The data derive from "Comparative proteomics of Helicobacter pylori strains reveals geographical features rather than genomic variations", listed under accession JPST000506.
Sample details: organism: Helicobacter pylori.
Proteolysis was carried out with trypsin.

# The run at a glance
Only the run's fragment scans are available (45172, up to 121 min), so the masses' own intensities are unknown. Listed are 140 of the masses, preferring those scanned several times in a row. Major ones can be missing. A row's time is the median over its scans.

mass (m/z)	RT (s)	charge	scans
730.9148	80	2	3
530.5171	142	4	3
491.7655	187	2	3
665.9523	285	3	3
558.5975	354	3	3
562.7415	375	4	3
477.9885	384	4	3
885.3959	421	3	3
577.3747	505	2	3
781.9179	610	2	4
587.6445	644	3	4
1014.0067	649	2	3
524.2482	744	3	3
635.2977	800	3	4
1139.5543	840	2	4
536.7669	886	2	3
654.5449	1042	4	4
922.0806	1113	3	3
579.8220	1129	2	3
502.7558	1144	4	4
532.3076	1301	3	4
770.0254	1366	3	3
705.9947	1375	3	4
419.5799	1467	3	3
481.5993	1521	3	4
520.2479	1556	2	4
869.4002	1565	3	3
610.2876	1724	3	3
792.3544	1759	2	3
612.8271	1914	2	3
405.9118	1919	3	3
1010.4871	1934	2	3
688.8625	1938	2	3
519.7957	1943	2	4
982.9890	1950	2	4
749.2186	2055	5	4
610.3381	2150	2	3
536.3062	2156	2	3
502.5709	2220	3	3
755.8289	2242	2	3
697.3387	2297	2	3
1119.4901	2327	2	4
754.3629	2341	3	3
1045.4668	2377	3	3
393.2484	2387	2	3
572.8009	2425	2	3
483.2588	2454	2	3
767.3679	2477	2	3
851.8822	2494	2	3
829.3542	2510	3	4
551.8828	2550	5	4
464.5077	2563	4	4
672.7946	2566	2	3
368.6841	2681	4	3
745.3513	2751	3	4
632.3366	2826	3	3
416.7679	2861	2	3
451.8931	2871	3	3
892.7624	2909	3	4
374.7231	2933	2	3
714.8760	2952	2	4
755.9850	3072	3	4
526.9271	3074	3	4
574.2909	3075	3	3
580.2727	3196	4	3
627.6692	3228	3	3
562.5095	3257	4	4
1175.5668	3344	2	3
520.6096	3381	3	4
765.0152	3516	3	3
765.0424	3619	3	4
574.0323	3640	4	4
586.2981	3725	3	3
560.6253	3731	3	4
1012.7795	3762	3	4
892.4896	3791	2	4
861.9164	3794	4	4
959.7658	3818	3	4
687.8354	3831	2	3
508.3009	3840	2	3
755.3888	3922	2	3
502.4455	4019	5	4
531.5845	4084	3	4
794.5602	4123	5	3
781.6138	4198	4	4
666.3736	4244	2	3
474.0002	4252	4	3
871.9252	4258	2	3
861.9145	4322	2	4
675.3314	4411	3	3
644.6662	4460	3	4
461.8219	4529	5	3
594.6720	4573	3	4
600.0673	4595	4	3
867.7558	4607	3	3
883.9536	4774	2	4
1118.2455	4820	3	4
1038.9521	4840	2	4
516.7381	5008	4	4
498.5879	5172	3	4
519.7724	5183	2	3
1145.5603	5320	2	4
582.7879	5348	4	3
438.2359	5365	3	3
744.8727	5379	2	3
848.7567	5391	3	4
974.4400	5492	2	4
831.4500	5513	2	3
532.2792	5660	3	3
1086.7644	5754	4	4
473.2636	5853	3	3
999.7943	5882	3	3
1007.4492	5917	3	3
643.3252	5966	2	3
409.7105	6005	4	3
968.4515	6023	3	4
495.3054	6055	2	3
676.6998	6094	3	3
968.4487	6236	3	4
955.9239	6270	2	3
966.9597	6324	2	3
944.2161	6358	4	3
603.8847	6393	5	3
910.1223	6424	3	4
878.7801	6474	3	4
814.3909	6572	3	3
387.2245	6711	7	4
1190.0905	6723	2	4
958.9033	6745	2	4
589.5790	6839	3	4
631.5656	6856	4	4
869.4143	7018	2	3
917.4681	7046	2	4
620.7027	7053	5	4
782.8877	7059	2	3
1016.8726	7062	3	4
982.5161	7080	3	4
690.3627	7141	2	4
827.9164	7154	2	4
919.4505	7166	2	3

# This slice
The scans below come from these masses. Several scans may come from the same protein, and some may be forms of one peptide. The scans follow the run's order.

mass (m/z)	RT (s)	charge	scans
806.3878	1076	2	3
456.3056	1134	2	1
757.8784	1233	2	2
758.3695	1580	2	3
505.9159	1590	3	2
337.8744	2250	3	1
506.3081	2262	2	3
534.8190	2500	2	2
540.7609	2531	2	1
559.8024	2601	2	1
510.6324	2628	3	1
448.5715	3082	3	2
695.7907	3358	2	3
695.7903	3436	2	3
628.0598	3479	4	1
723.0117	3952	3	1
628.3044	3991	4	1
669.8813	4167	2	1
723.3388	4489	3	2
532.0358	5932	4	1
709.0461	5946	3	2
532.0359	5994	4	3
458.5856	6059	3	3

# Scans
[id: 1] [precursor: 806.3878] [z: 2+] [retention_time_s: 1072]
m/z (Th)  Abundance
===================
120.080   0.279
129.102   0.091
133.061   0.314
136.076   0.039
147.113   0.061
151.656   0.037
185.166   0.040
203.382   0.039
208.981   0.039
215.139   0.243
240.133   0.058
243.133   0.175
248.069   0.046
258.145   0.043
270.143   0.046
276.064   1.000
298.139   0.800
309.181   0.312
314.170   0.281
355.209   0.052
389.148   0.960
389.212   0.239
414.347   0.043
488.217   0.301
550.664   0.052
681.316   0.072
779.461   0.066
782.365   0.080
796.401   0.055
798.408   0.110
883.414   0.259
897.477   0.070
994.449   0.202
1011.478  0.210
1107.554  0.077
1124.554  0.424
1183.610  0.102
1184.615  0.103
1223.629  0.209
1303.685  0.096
Proposed peptide: DC[Carbamidomethyl]LVIQTTYENQK
Reliability: secure
Not ruled out: none in contention
From: DUF2156 domain-containing protein (B0X69_06850, A0A3N5D827)
Annotation: b2 (276.064), b3 (389.148), y9 (1124.554), b4 (488.217), y7 (883.414), y3 (389.212), y8 (1011.478), y10 (1223.629), y8-NH3 (994.449), y1-H2O (129.102), y6 (782.365), y5 (681.316), y1 (147.113), a2 (248.069), y2-NH3 (258.145), imm(Y) (136.076)

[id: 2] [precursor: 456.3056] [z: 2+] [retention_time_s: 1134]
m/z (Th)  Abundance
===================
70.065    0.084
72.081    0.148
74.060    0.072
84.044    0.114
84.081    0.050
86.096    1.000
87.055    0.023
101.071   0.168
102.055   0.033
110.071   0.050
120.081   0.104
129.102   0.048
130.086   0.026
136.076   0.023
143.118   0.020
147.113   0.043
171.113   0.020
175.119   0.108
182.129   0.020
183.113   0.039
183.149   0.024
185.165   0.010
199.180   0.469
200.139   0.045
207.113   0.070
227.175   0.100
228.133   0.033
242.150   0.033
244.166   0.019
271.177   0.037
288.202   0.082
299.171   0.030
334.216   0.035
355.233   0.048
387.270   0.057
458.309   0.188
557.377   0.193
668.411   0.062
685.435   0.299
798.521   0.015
Proposed peptide: LIQVAVIR
Reliability: secure
Not ruled out: none in contention
From: DUF2156 domain-containing protein (B0X69_06850, A0A3N5D827)
Annotation: imm(L/I) (86.096), a2 (199.180), y6 (685.435), y5 (557.377), y4 (458.309), imm(Q) (101.071), imm(V) (72.081), imm(Q-NH3) (84.044), y1 (175.119), b2 (227.175), y2 (288.202), y6-NH3 (668.411), y3 (387.270), b3 (355.233), QV-CO internal (200.139), y2-NH3 (271.177), IQ internal (242.150), QV internal (228.133), QVA internal (299.171), VA-CO internal (143.118), VA internal (171.113), y7 (798.521)

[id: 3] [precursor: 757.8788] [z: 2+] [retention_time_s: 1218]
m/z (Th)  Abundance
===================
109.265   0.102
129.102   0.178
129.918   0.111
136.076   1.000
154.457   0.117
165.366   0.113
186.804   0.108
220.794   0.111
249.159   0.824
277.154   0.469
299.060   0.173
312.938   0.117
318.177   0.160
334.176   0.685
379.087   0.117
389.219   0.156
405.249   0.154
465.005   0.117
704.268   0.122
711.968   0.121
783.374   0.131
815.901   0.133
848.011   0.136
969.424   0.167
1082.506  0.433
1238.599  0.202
Proposed peptide: IYGVIDASSGYANGK
Reliability: secure
Not ruled out: none in contention
From: Peptide methionine sulfoxide reductase MsrA/MsrB (msrAB, O25011)
Annotation: imm(Y) (136.076), a2 (249.159), b3 (334.176), b2 (277.154), y11 (1082.506), y13 (1238.599), y1-H2O (129.102), y10 (969.424), y3 (318.177), y4 (389.219)

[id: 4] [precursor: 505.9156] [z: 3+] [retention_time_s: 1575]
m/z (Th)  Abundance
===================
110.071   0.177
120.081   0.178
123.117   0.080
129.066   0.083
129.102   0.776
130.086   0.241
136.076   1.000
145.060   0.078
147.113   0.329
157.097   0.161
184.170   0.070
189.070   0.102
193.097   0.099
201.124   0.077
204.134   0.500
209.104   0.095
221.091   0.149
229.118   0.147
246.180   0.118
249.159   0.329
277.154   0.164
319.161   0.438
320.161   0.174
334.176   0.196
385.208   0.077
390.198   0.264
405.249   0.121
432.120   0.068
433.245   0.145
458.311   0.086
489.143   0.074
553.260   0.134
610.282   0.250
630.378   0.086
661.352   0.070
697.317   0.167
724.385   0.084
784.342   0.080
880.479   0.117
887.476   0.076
Relative to scan 3, the neutral mass is about 0.98 Da heavier. Shared peaks include that scan's b2 and b3. Shifted by that mass: that scan's y3 to 319.161, y4 to 390.198.
Proposed peptide: IYGVIDASSGYAN[Deamidated]GK
Reliability: secure
Not ruled out: none in contention
From: Peptide methionine sulfoxide reductase MsrA/MsrB (msrAB, O25011)
Annotation: imm(Y) (136.076), y1-H2O (129.102), y2 (204.134), y3 (319.161), a2 (249.159), y1 (147.113), y4 (390.198), y6 (610.282), y1-NH3 (130.086), b3 (334.176), YGV internal (320.161), y7 (697.317), b2 (277.154), GV internal (157.097), YG internal (221.091), ID internal (229.118), b4 (433.245), y5 (553.260), a4 (405.249), YG-CO internal (193.097), y8 (784.342), SG internal (145.060), ID-CO internal (201.124), GVID internal (385.208), b6 (661.352)

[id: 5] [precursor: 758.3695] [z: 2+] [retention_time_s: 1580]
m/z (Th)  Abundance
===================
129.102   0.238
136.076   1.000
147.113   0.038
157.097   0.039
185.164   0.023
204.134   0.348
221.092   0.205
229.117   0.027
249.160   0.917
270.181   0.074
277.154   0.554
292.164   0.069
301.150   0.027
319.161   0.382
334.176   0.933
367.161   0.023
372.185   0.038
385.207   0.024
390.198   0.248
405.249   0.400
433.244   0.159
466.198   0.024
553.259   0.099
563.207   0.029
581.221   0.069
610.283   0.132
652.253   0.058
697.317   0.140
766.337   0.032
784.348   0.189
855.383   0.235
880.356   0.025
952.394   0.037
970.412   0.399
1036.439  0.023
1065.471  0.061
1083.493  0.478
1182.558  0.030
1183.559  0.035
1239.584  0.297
Same neutral mass as scan 4, in a different charge state and at about the same time. Shared peaks include scan 4's y1, y2, y3, y4, y5, y6, y7 and y8.
Proposed peptide: IYGVIDASSGYAN[Deamidated]GK
Reliability: secure
Not ruled out: none in contention
From: Peptide methionine sulfoxide reductase MsrA/MsrB (msrAB, O25011)
Annotation: imm(Y) (136.076), b3 (334.176), a2 (249.160), b2 (277.154), y11 (1083.493), a4 (405.249), y10 (970.412), y3 (319.161), y2 (204.134), y13 (1239.584), y4 (390.198), y1-H2O (129.102), y9 (855.383), YG internal (221.092), y8 (784.348), b4 (433.244), y7 (697.317), y6 (610.283), y5 (553.259), GVI internal (270.181), GV internal (157.097), y1 (147.113), y4-H2O (372.185), y10-H2O (952.394), y12 iso1 (1183.559), y8-H2O (766.337), y12 (1182.558), y3-H2O (301.150), ID internal (229.117), GVID internal (385.207)

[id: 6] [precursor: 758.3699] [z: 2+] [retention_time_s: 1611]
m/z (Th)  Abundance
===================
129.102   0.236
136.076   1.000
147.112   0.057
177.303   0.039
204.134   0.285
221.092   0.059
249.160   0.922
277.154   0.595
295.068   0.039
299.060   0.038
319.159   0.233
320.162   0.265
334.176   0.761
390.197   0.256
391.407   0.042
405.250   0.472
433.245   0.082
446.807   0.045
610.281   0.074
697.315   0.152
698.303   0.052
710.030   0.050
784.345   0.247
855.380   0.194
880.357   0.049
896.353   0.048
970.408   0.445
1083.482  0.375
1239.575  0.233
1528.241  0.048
Same neutral mass as scan 4, in a different charge state. Recurring here: scan 4's b4, y1, y2, y3, y4, y6, y7 and y8.
Proposed peptide: IYGVIDASSGYAN[Deamidated]GK
Reliability: secure
Not ruled out: none in contention
From: Peptide methionine sulfoxide reductase MsrA/MsrB (msrAB, O25011)
Annotation: imm(Y) (136.076), a2 (249.160), b3 (334.176), b2 (277.154), a4 (405.250), y10 (970.408), y11 (1083.482), y2 (204.134), YGV internal (320.162), y4 (390.197), y8 (784.345), y1-H2O (129.102), y3 (319.159), y13 (1239.575), y9 (855.380), y7 (697.315), b4 (433.245), y6 (610.281), YG internal (221.092), y1 (147.112)

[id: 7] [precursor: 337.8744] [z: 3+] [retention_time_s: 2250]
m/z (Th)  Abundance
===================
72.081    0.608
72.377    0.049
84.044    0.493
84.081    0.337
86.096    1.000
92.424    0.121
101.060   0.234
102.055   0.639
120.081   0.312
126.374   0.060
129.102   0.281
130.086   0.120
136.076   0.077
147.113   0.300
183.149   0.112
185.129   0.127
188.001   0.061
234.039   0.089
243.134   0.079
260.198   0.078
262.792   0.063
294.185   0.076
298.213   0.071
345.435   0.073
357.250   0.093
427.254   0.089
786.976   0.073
Proposed peptide: IAIEVEPLK
Reliability: secure
Not ruled out: none in contention
From: Peptide methionine sulfoxide reductase MsrA/MsrB (msrAB, O25011)
Annotation: imm(L/I) (86.096), imm(E) (102.055), imm(V) (72.081), imm(E-H2O) (84.044), imm(K-NH3) (84.081), y1 (147.113), y1-H2O (129.102), b2 (185.129), y1-NH3 (130.086), y3 (357.250), b4 (427.254), IE internal (243.134), y2 (260.198), b3 (298.213)

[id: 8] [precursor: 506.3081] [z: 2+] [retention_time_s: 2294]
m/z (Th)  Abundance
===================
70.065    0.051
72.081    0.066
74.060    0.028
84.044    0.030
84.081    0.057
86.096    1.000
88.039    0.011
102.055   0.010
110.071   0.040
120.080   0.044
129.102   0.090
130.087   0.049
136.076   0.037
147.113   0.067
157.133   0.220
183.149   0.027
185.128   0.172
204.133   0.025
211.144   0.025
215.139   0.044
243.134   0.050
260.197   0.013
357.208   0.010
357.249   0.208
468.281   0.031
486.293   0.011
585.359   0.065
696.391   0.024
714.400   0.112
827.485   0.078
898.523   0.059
The same neutral mass as scan 7, in a different charge state. Shared peaks include that scan's b2, y1, y2 and y3.
Proposed peptide: IAIEVEPLK
Reliability: secure
Not ruled out: none in contention
From: Peptide methionine sulfoxide reductase MsrA/MsrB (msrAB, O25011)
Annotation: imm(L/I) (86.096), a2 (157.133), y3 (357.249), b2 (185.128), y6 (714.400), y1-H2O (129.102), y7 (827.485), y1 (147.113), imm(V) (72.081), y5 (585.359), y8 (898.523), imm(K-NH3) (84.081), imm(P) (70.065), IE internal (243.134), y1-NH3 (130.087), IE-CO internal (215.139), y4-H2O (468.281), imm(E-H2O) (84.044), PL-CO internal (183.149), PL internal (211.144), y6-H2O (696.391), y2 (260.197), y4 (486.293), imm(E) (102.055)

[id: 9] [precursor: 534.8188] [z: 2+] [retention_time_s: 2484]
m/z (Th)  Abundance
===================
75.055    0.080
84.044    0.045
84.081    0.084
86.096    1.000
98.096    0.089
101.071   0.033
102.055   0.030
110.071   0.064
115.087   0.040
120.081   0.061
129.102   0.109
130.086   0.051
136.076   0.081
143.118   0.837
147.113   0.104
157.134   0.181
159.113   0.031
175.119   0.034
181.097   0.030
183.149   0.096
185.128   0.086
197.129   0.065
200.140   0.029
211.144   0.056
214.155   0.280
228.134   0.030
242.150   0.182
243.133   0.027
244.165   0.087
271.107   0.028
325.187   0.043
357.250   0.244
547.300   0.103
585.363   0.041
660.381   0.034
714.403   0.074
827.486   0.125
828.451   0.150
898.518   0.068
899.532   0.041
Relative to scan 8, this peptide measures about 57.02 Da heavier. Recurring here: scan 8's y1, y3, y5, y6, y7 and y8. Moved by the same mass: scan 8's b2 to 242.150.
Proposed peptide: [Carbamidomethyl]-IAIEVEPLK
Reliability: probable
Not ruled out: none in contention
From: Peptide methionine sulfoxide reductase MsrA/MsrB (msrAB, O25011)
Annotation: imm(L/I) (86.096), a1 (143.118), a2 (214.155), y3 (357.250), b2 (242.150), AI-CO internal (157.134), y7 (827.486), y1-H2O (129.102), y1 (147.113), PL-CO internal (183.149), AI internal (185.128), imm(K-NH3) (84.081), y6 (714.403), y8 (898.518), PL internal (211.144), y1-NH3 (130.086), imm(E-H2O) (84.044), y5 (585.363), imm(E) (102.055), IE internal (243.133)

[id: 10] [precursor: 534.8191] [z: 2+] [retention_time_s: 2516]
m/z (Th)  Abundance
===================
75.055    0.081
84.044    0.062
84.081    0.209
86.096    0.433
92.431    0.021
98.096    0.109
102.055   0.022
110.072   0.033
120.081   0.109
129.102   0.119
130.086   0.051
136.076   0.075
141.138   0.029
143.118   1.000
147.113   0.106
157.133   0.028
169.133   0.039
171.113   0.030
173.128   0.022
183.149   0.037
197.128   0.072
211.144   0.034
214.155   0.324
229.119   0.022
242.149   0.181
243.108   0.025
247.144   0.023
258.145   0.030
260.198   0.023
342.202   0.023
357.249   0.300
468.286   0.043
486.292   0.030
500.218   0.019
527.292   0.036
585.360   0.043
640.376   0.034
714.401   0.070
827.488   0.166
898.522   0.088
Same precursor as scan 9. Shared peaks include scan 9's b2, y1, y3, y5, y6, y7 and y8.
Proposed peptide: [Carbamidomethyl]-IAIEVEPLK
Reliability: probable
Not ruled out: none in contention
From: Peptide methionine sulfoxide reductase MsrA/MsrB (msrAB, O25011)
Annotation: a1 (143.118), imm(L/I) (86.096), a2 (214.155), y3 (357.249), imm(K-NH3) (84.081), b2 (242.149), y7 (827.488), y1-H2O (129.102), y1 (147.113), y8 (898.522), y6 (714.401), imm(E-H2O) (84.044), y1-NH3 (130.086), y4-H2O (468.286), y5 (585.360), PL-CO internal (183.149), PL internal (211.144), y4 (486.292), b1 (171.113), y2 (260.198), IEV internal (342.202), EV internal (229.119), imm(E) (102.055)

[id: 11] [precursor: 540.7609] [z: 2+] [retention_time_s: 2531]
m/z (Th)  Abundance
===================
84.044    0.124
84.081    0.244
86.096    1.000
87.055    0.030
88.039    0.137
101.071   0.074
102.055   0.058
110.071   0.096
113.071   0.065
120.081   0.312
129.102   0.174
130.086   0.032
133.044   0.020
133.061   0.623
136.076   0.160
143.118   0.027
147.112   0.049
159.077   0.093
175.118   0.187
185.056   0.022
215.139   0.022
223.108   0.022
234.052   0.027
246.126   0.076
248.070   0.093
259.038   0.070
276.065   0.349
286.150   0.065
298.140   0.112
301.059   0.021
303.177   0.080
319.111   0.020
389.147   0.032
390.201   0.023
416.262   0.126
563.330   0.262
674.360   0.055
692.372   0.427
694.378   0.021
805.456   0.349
Proposed peptide: DC[Carbamidomethyl]LEFIQR
Reliability: secure
Not ruled out: none in contention
From: Helix-turn-helix domain-containing protein (DB721_00995, A0A1W0VM24)
Annotation: imm(L/I) (86.096), y5 (692.372), b2 (276.065), y6 (805.456), imm(F) (120.081), y4 (563.330), y1 (175.118), a1 (88.039), y3 (416.262), imm(E-H2O) (84.044), a2 (248.070), y2 (303.177), imm(Q) (101.071), y2-NH3 (286.150), imm(E) (102.055), y5-H2O (674.360), b3 (389.147), LEF internal (390.201), imm(C(cam)) (133.044)

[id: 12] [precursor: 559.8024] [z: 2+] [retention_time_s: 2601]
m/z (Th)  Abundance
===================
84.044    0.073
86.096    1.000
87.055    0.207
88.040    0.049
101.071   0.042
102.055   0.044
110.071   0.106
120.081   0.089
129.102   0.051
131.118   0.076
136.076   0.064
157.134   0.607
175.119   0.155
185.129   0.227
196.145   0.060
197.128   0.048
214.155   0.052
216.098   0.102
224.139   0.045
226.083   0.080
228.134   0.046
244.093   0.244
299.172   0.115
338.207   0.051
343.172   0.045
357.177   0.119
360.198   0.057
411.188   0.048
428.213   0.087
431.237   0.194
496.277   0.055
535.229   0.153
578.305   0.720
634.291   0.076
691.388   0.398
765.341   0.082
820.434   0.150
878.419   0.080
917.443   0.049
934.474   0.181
Proposed peptide: ALNEIFANAR
Reliability: secure
Not ruled out: none in contention
From: 2-nitropropane dioxygenase (BIZ48_03970, A0A1Q9J9N6)
Annotation: imm(L/I) (86.096), y5 (578.305), a2 (157.134), y6 (691.388), NE internal (244.093), b2 (185.129), imm(N) (87.055), y4 (431.237), y8 (934.474), y1 (175.119), y7 (820.434), LNE internal (357.177), b3 (299.172), NE-CO internal (216.098), imm(F) (120.081), b4 (428.213), NE-H2O internal (226.083), imm(E-H2O) (84.044), y3 (360.198), y8-NH3 (917.443), b4-NH3 (411.188), LN internal (228.134), y3-NH3 (343.172), imm(E) (102.055)

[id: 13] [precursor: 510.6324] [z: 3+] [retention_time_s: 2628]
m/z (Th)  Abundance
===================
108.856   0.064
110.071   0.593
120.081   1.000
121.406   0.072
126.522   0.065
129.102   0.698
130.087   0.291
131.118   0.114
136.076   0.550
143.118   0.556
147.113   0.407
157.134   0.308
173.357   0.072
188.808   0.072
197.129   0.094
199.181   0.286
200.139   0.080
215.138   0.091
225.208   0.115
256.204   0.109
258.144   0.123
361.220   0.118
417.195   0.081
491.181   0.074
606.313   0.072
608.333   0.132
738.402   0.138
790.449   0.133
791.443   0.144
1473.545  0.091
Proposed peptide: unassigned

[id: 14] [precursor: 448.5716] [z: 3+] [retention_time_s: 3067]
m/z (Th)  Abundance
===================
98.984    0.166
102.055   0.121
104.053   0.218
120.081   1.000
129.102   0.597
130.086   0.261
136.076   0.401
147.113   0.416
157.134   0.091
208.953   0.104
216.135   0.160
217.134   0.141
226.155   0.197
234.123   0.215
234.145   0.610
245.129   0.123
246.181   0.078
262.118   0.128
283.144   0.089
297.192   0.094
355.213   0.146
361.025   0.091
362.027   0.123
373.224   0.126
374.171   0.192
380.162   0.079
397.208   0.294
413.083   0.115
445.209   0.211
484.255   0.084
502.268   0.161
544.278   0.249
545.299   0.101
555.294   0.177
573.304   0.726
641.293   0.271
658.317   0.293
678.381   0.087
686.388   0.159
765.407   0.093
Proposed peptide: KPFEALNFYSK
Reliability: secure
Not ruled out: none in contention
From: 2-nitropropane dioxygenase (BIZ48_03970, A0A1Q9J9N6)
Annotation: imm(F) (120.081), b5 (573.304), y2 (234.145), y1-H2O (129.102), y1 (147.113), imm(Y) (136.076), y3 (397.208), y5 (658.317), y5-NH3 (641.293), y1-NH3 (130.086), y4 (544.278), NF-CO internal (234.123), PFEA internal (445.209), b2 (226.155), PFE internal (374.171), b5-H2O (555.294), b4 (502.268), y2-H2O (216.135), b6 (686.388), b3-H2O (355.213), PF-CO internal (217.134), NF internal (262.118), b3 (373.224), PF internal (245.129), imm(E) (102.055), b4-H2O (484.255)

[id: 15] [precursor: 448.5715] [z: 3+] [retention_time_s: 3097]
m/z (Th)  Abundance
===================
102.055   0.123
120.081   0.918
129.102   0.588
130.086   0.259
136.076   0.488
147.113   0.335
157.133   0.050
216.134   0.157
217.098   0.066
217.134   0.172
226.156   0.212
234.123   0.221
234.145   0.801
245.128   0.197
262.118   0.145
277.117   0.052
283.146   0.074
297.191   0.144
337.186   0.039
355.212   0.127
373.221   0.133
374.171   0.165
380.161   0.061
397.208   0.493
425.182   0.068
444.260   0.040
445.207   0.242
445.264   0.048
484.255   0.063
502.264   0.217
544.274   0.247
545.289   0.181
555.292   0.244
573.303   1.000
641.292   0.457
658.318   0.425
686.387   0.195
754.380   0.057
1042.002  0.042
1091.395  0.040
Same precursor as scan 14. Shared peaks include scan 14's b4, b5, b6, y1, y2, y3, y4 and y5.
Proposed peptide: KPFEALNFYSK
Reliability: secure
Not ruled out: none in contention
From: 2-nitropropane dioxygenase (BIZ48_03970, A0A1Q9J9N6)
Annotation: b5 (573.303), imm(F) (120.081), y2 (234.145), y1-H2O (129.102), y3 (397.208), imm(Y) (136.076), y5-NH3 (641.292), y5 (658.318), y1 (147.113), y1-NH3 (130.086), y4 (544.274), b5-H2O (555.292), PFEA internal (445.207), NF-CO internal (234.123), b4 (502.264), b2 (226.156), PF internal (245.128), b6 (686.387), PF-CO internal (217.134), PFE internal (374.171), y2-H2O (216.134), NF internal (262.118), b3 (373.221), b3-H2O (355.212), imm(E) (102.055), NFY internal (425.182), b4-H2O (484.255), y6-NH3 (754.380), FE internal (277.117)

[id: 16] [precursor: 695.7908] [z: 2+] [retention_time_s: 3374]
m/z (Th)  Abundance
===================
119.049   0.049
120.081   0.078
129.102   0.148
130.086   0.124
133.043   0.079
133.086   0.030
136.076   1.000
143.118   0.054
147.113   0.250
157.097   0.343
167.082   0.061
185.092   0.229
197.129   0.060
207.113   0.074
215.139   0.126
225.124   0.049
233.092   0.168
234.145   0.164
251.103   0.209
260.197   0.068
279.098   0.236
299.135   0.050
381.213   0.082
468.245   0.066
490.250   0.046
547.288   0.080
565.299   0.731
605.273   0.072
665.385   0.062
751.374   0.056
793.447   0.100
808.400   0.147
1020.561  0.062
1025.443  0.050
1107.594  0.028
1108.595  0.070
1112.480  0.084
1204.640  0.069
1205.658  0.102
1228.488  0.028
Proposed peptide: YDSGC[Carbamidomethyl]GWPSFSK
Reliability: secure
Not ruled out: none in contention
From: Peptide methionine sulfoxide reductase MsrA/MsrB (msrAB, O25011)
Annotation: imm(Y) (136.076), y5 (565.299), PS-CO internal (157.097), y1 (147.113), b2 (279.098), PS internal (185.092), a2 (251.103), y2 (234.145), y1-H2O (129.102), y7 (808.400), y1-NH3 (130.086), y10 (1112.480), y3 (381.213), y5-H2O (547.288), imm(C(cam)) (133.043), imm(F) (120.081), y4 (468.245), PS-H2O internal (167.082), y6 (751.374), y9 (1025.443)

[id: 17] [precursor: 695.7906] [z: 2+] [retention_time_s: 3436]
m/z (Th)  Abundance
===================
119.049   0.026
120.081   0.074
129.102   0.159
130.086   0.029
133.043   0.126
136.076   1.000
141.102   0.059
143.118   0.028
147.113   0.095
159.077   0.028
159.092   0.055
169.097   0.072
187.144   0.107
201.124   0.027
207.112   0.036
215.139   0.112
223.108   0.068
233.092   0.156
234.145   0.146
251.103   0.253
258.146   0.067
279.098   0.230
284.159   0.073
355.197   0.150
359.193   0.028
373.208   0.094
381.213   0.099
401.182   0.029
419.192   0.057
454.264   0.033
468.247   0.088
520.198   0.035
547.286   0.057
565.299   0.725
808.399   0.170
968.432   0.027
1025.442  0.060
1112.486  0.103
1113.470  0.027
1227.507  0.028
Same precursor as scan 16. Shared peaks include that scan's y1, y2, y3, y4, y5, y7, y9 and y10.
Proposed peptide: YDSGC[Carbamidomethyl]GWPSFSK
Reliability: secure
Not ruled out: none in contention
From: Peptide methionine sulfoxide reductase MsrA/MsrB (msrAB, O25011)
Annotation: imm(Y) (136.076), y5 (565.299), a2 (251.103), b2 (279.098), y7 (808.399), y1-H2O (129.102), y2 (234.145), imm(C(cam)) (133.043), y10 (1112.486), y3 (381.213), y1 (147.113), y4 (468.247), imm(F) (120.081), y9 (1025.442), PSFS internal (419.192), y5-H2O (547.286), imm(W) (159.092), y1-NH3 (130.086), y11 (1227.507), y8 (968.432)

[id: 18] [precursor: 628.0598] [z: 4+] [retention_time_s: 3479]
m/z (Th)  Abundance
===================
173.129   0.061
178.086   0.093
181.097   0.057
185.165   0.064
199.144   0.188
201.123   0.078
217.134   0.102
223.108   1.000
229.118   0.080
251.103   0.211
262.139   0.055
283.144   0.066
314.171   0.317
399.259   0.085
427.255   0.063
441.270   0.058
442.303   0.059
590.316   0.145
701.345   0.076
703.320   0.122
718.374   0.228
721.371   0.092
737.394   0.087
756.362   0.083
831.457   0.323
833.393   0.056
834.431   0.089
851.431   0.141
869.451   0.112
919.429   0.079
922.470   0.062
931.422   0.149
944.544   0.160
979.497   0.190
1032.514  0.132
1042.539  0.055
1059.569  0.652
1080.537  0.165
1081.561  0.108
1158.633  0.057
Proposed peptide: SYLGNREEGLYFTGANGYRVDK
Reliability: probable
Not ruled out: none in contention
From: 2-nitropropane dioxygenase (BIZ48_03970, A0A1Q9J9N6)
Annotation: a2 (223.108), b2 (251.103), y9 (979.497), y10 (1080.537), b8-H2O (931.422), y7 (851.431), y6 (737.394), y8 (922.470), y2 (262.139)

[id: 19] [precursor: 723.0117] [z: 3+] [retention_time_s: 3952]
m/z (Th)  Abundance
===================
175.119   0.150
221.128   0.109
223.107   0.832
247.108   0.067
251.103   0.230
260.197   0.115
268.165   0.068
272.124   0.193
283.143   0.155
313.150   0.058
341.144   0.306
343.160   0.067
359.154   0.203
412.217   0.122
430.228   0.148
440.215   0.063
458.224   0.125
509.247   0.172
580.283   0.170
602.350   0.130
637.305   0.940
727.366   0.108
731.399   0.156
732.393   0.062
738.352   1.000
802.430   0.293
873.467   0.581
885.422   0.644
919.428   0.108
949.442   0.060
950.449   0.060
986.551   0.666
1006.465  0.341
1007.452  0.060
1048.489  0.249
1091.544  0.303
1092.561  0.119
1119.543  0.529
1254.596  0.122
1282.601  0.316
Relative to scan 18, the neutral mass is about 342.20 Da lighter. The peaks in common include scan 18's b2. Shifted by that mass: scan 18's y8 to 580.283 (y5 here), y9 to 637.305 (y6 here), y10 to 738.352 (y7 here).
Proposed peptide: SYLGNREEGLYFTGANGYR
Reliability: secure
Not ruled out: none in contention
From: 2-nitropropane dioxygenase (BIZ48_03970, A0A1Q9J9N6)
Annotation: y7 (738.352), y6 (637.305), a2 (223.107), y8 (885.422), b10 (1119.543), b9 (1006.465), b11 (1282.601), a10 (1091.544), y9 (1048.489), b2 (251.103), y4 (509.247), y5 (580.283), y1 (175.119), y17-NH3²⁺ (950.449), b8 (949.442)
Likely co-fragmented peptide: VGDSVIAAEGGLDIK (2+), giving y2 (260.197), b3 (272.124), b4 (359.154), b5 (458.224), y6 (602.350), y7 (731.399), y8 (802.430), y9 (873.467), y10 (986.551)

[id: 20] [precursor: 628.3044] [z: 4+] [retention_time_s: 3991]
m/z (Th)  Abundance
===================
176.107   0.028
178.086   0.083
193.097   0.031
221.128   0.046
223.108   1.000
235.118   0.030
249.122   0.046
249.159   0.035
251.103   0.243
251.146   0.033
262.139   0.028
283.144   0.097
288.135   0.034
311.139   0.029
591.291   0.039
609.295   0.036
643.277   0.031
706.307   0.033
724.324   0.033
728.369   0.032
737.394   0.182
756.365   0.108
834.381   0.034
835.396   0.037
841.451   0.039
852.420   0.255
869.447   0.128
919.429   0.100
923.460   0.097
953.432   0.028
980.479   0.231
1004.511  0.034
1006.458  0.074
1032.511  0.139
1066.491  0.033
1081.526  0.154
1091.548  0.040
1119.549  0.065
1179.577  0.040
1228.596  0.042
Against scan 18, this peptide measures about 0.98 Da heavier. The peaks in common include that scan's b2, y2 and y6. Shifted by that mass: scan 18's y7 to 852.420, y8 to 923.460, y9 to 980.479, y10 to 1081.526.
Proposed peptide: SYLGNREEGLYFTGAN[Deamidated]GYRVDK
Reliability: probable
Not ruled out: none in contention
From: 2-nitropropane dioxygenase (BIZ48_03970, A0A1Q9J9N6)
Annotation: a2 (223.108), y7 (852.420), b2 (251.103), y9 (980.479), y6 (737.394), y10 (1081.526), YF-CO internal (283.144), y8 (923.460), b9 (1006.458), b10 (1119.549), FT-CO internal (221.128), FT internal (249.122), y11 (1228.596), a10 (1091.548), y7-NH3 (835.396), b19-H2O²⁺ (1066.491), YF internal (311.139), y2 (262.139)

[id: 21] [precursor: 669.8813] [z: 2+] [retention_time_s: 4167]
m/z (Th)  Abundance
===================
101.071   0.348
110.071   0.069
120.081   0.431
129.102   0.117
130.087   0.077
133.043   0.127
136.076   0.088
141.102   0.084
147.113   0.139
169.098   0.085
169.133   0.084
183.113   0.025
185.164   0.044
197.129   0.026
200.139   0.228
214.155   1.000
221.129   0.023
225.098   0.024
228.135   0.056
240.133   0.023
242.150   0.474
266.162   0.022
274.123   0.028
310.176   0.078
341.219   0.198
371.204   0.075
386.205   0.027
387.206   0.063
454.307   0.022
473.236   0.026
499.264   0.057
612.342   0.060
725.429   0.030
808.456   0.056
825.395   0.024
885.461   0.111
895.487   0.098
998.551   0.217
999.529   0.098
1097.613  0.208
Proposed peptide: not identified

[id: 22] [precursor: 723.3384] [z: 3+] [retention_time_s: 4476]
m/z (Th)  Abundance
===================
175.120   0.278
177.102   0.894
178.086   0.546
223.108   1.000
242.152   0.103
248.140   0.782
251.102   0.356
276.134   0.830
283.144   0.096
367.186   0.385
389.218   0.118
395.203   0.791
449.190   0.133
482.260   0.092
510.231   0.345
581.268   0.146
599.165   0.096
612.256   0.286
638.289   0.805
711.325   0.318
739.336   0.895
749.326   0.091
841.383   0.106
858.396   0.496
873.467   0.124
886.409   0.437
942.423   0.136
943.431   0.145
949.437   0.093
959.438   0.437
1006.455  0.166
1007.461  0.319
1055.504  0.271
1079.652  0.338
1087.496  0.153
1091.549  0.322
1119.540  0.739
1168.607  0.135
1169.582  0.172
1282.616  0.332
Compared with scan 19, this peptide measures about 0.98 Da heavier. Recurring here: scan 19's b2, b8, b9, b10, b11 and y1. Shifted by that mass: scan 19's y4 to 510.231, y5 to 581.268, y6 to 638.289, y7 to 739.336, y8 to 886.409.
Proposed peptide: SYLGNREEGLYFTGAN[Deamidated]GYR
Reliability: secure
Not ruled out: none in contention
From: 2-nitropropane dioxygenase (BIZ48_03970, A0A1Q9J9N6)
Annotation: a2 (223.108), y7 (739.336), y6 (638.289), y3 (395.203), b10 (1119.540), y8 (886.409), b2 (251.102), y4 (510.231), b11 (1282.616), a10 (1091.549), y1 (175.120), b9 (1006.455), y5 (581.268), b8 (949.437)

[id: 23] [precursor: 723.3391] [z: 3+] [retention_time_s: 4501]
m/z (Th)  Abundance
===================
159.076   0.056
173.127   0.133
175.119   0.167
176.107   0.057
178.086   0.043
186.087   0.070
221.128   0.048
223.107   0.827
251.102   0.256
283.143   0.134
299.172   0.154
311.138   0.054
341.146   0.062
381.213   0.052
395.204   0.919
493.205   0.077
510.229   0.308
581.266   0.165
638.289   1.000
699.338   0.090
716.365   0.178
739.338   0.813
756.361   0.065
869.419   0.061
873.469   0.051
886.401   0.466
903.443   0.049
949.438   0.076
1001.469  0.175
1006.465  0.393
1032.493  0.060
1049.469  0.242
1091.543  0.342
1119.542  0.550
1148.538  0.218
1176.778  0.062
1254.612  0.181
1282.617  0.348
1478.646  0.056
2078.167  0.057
The same precursor as scan 22 and at about the same time. Shared peaks include that scan's b11, y1, y3, y4, y5, y6, y7 and y8.
Proposed peptide: SYLGNREEGLYFTGAN[Deamidated]GYR
Reliability: secure
Not ruled out: none in contention
From: 2-nitropropane dioxygenase (BIZ48_03970, A0A1Q9J9N6)
Annotation: y6 (638.289), y3 (395.204), a2 (223.107), y7 (739.338), b10 (1119.542), y8 (886.401), b9 (1006.465), b11 (1282.617), a10 (1091.543), y4 (510.229), b2 (251.102), y9 (1049.469), a11 (1254.612), y1 (175.119), y5 (581.266), y4-NH3 (493.205), b8 (949.438), TG internal (159.076), y6-NH3²⁺ (311.138)

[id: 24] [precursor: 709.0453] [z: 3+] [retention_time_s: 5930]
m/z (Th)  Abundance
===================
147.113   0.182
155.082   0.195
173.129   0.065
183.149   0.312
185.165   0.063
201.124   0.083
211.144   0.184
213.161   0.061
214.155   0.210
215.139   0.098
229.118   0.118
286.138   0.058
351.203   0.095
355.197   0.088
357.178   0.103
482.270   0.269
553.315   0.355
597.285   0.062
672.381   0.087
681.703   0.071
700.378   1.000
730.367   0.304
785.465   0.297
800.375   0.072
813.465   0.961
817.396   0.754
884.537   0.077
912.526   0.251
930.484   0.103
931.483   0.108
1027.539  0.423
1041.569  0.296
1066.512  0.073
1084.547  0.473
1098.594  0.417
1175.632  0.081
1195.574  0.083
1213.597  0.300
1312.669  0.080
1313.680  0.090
Proposed peptide: RIPDAFIVEGPLSGGHQGFK
Reliability: secure
Not ruled out: none in contention
From: 2-nitropropane dioxygenase (BIZ48_03970, A0A1Q9J9N6)
Annotation: b6 (700.378), b7 (813.465), y8 (817.396), y11 (1084.547), y10 (1027.539), b10 (1098.594), b5 (553.315), IP-CO internal (183.149), y7 (730.367), y12 (1213.597), a7 (785.465), b9 (1041.569), b4 (482.270), b8 (912.526), GP internal (155.082), IP internal (211.144), y1 (147.113), VE internal (229.118), y9 iso1 (931.483), y9 (930.484), y7-NH3²⁺ (357.178), y3 (351.203), y13 iso1 (1313.680), GPLS internal (355.197), a6 (672.381), LS internal (201.124), y12-H2O (1195.574), y13 (1312.669), a8 (884.537), y8-NH3 (800.375), LS-CO internal (173.129), IV-CO internal (185.165), IV internal (213.161), VEG internal (286.138)

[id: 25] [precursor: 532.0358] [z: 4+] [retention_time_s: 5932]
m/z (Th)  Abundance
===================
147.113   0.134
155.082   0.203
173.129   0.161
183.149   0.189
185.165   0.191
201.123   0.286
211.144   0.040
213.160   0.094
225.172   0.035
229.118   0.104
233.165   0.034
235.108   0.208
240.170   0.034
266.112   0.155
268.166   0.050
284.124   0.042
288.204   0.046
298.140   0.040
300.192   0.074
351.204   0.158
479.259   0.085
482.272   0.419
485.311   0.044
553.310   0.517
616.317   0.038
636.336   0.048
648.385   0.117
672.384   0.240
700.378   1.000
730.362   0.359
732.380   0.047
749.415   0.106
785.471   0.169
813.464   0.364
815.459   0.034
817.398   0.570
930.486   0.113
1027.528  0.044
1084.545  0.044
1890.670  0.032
Same neutral mass as scan 24, at another charge and at about the same time. Shared peaks include that scan's b7, y1, y3, y7, y8, y9, y10 and y11.
Proposed peptide: RIPDAFIVEGPLSGGHQGFK
Reliability: secure
Not ruled out: none in contention
From: 2-nitropropane dioxygenase (BIZ48_03970, A0A1Q9J9N6)
Annotation: b6 (700.378), y8 (817.398), b5 (553.310), b4 (482.272), b7 (813.464), y7 (730.362), LS internal (201.123), a6 (672.384), GP internal (155.082), IV-CO internal (185.165), IP-CO internal (183.149), a7 (785.471), LS-CO internal (173.129), y3 (351.204), y1 (147.113), y9 (930.486), VE internal (229.118), IV internal (213.160), y4 (479.259), GPL internal (268.166), y10 (1027.528), y11 (1084.545), PDA internal (284.124), IP internal (211.144), y5 (616.317)

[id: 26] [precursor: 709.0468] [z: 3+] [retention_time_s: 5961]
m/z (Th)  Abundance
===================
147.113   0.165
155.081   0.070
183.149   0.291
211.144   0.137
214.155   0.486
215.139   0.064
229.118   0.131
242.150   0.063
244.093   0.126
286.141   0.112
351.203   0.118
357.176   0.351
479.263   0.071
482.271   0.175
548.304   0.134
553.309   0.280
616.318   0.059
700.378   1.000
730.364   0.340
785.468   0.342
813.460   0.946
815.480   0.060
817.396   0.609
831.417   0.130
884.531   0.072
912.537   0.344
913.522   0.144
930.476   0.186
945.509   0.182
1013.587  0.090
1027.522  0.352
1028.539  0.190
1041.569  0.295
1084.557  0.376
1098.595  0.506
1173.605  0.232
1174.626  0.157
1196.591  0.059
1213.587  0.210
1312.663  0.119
The same neutral mass as scan 25, at another charge and at about the same time. Recurring here: that scan's y3, y4, y5, y7, y8, y9, y10 and y11.
Proposed peptide: RIPDAFIVEGPLSGGHQGFK
Reliability: secure
Not ruled out: none in contention
From: 2-nitropropane dioxygenase (BIZ48_03970, A0A1Q9J9N6)
Annotation: b6 (700.378), b7 (813.460), y8 (817.396), b10 (1098.595), y11 (1084.557), y10 (1027.522), y7-NH3²⁺ (357.176), b8 (912.537), a7 (785.468), y7 (730.364), b9 (1041.569), IP-CO internal (183.149), b5 (553.309), y12 (1213.587), y9 (930.476), b4 (482.271), y1 (147.113), IP internal (211.144), VE internal (229.118), y13 (1312.663), y3 (351.203), VEG internal (286.141), a8 (884.531), y4 (479.263), GP internal (155.081), y5 (616.318)

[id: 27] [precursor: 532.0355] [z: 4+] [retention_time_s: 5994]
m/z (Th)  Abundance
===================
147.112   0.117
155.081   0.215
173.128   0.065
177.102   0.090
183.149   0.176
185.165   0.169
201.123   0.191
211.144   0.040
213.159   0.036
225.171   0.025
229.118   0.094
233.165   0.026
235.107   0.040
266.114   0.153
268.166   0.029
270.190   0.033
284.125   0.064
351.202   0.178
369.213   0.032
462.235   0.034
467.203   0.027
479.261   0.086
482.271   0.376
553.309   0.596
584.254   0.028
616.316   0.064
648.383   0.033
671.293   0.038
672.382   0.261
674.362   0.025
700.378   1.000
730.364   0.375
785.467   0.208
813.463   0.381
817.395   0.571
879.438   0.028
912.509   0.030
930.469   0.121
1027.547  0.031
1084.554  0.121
The same neutral mass as scan 24, in a different charge state. The peaks in common include scan 24's b6, b7, y1, y3, y7, y8, y9 and y11.
Proposed peptide: RIPDAFIVEGPLSGGHQGFK
Reliability: secure
Not ruled out: none in contention
From: 2-nitropropane dioxygenase (BIZ48_03970, A0A1Q9J9N6)
Annotation: b6 (700.378), b5 (553.309), y8 (817.395), b7 (813.463), b4 (482.271), y7 (730.364), a6 (672.382), GP internal (155.081), a7 (785.467), LS internal (201.123), y3 (351.202), IP-CO internal (183.149), IV-CO internal (185.165), y9 (930.469), y11 (1084.554), y1 (147.112), VE internal (229.118), y4 (479.261), LS-CO internal (173.128), PDA internal (284.125), y5 (616.316), IP internal (211.144), IV internal (213.159), y4-NH3 (462.235), b2 (270.190), GPL internal (268.166)

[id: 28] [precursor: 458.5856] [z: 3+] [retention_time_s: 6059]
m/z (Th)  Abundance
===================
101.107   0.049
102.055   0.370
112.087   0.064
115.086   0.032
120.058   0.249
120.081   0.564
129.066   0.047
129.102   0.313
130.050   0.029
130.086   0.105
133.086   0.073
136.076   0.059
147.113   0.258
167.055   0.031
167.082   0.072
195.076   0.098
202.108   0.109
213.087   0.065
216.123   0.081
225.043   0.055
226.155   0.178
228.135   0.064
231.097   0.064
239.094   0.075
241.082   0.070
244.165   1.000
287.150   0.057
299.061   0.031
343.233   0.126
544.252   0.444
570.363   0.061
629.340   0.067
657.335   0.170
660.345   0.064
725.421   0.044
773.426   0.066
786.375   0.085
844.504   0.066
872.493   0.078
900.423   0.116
Proposed peptide: EEFRLENLVPK
Reliability: probable
Not ruled out: none in contention
From: 2-nitropropane dioxygenase (BIZ48_03970, A0A1Q9J9N6)
Annotation: y2 (244.165), imm(F) (120.081), b4-H2O (544.252), a1 (102.055), y1-H2O (129.102), y1 (147.113), y2-H2O (226.155), b5-H2O (657.335), y3 (343.233), b7-H2O (900.423), y1-NH3 (130.086), b6-H2O (786.375), b2-H2O (241.082), imm(R-NH3) (112.087), a2 (231.097), NL internal (228.135), y5 (570.363), imm(K) (101.107)

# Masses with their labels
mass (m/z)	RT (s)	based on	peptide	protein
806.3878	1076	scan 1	DC[Carbamidomethyl]LVIQTTYENQK	DUF2156 domain-containing protein (A0A3N5D827)
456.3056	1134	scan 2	LIQVAVIR	DUF2156 domain-containing protein (A0A3N5D827)
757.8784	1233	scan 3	IYGVIDASSGYANGK	msrAB
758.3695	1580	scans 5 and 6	IYGVIDASSGYAN[Deamidated]GK	msrAB
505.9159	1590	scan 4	IYGVIDASSGYAN[Deamidated]GK	msrAB
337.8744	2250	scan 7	IAIEVEPLK	msrAB
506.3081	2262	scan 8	IAIEVEPLK	msrAB
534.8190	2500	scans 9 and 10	[Carbamidomethyl]-IAIEVEPLK	msrAB
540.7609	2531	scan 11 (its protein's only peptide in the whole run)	DC[Carbamidomethyl]LEFIQR	Helix-turn-helix domain-containing protein (A0A1W0VM24) (rests on one peptide)
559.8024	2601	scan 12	ALNEIFANAR	2-nitropropane dioxygenase (A0A1Q9J9N6)
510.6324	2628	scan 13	not assigned	-
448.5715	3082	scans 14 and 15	KPFEALNFYSK	2-nitropropane dioxygenase (A0A1Q9J9N6)
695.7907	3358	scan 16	YDSGC[Carbamidomethyl]GWPSFSK	msrAB
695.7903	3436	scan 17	YDSGC[Carbamidomethyl]GWPSFSK	msrAB
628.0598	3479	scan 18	SYLGNREEGLYFTGANGYRVDK	2-nitropropane dioxygenase (A0A1Q9J9N6)
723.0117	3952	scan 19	SYLGNREEGLYFTGANGYR	2-nitropropane dioxygenase (A0A1Q9J9N6)
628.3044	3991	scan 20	SYLGNREEGLYFTGAN[Deamidated]GYRVDK	2-nitropropane dioxygenase (A0A1Q9J9N6)
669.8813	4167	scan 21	not assigned	-
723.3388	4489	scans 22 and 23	SYLGNREEGLYFTGAN[Deamidated]GYR	2-nitropropane dioxygenase (A0A1Q9J9N6)
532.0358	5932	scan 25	RIPDAFIVEGPLSGGHQGFK	2-nitropropane dioxygenase (A0A1Q9J9N6)
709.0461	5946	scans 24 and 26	RIPDAFIVEGPLSGGHQGFK	2-nitropropane dioxygenase (A0A1Q9J9N6)
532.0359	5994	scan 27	RIPDAFIVEGPLSGGHQGFK	2-nitropropane dioxygenase (A0A1Q9J9N6)
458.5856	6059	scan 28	EEFRLENLVPK	2-nitropropane dioxygenase (A0A1Q9J9N6)

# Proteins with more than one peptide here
- Scans 1 and 2: 2 peptides of DUF2156 domain-containing protein (B0X69_06850, A0A3N5D827). These scans cover residues 40-60 of its 290 residues.
- Scans 3, 4, 5, 6, 7, 8, 9, 10, 16 and 17: 3 peptides of Peptide methionine sulfoxide reductase MsrA/MsrB (msrAB, O25011). These scans cover residues 55-69, 155-163 and 259-270 of its 359 residues.
- Scans 12, 14, 15, 18, 19, 20, 22, 23, 24, 25, 26, 27 and 28: 6 peptides of 2-nitropropane dioxygenase (BIZ48_03970, A0A1Q9J9N6). These scans cover residues 67-77, 79-88, 167-186, 193-203 and 328-349 of its 363 residues.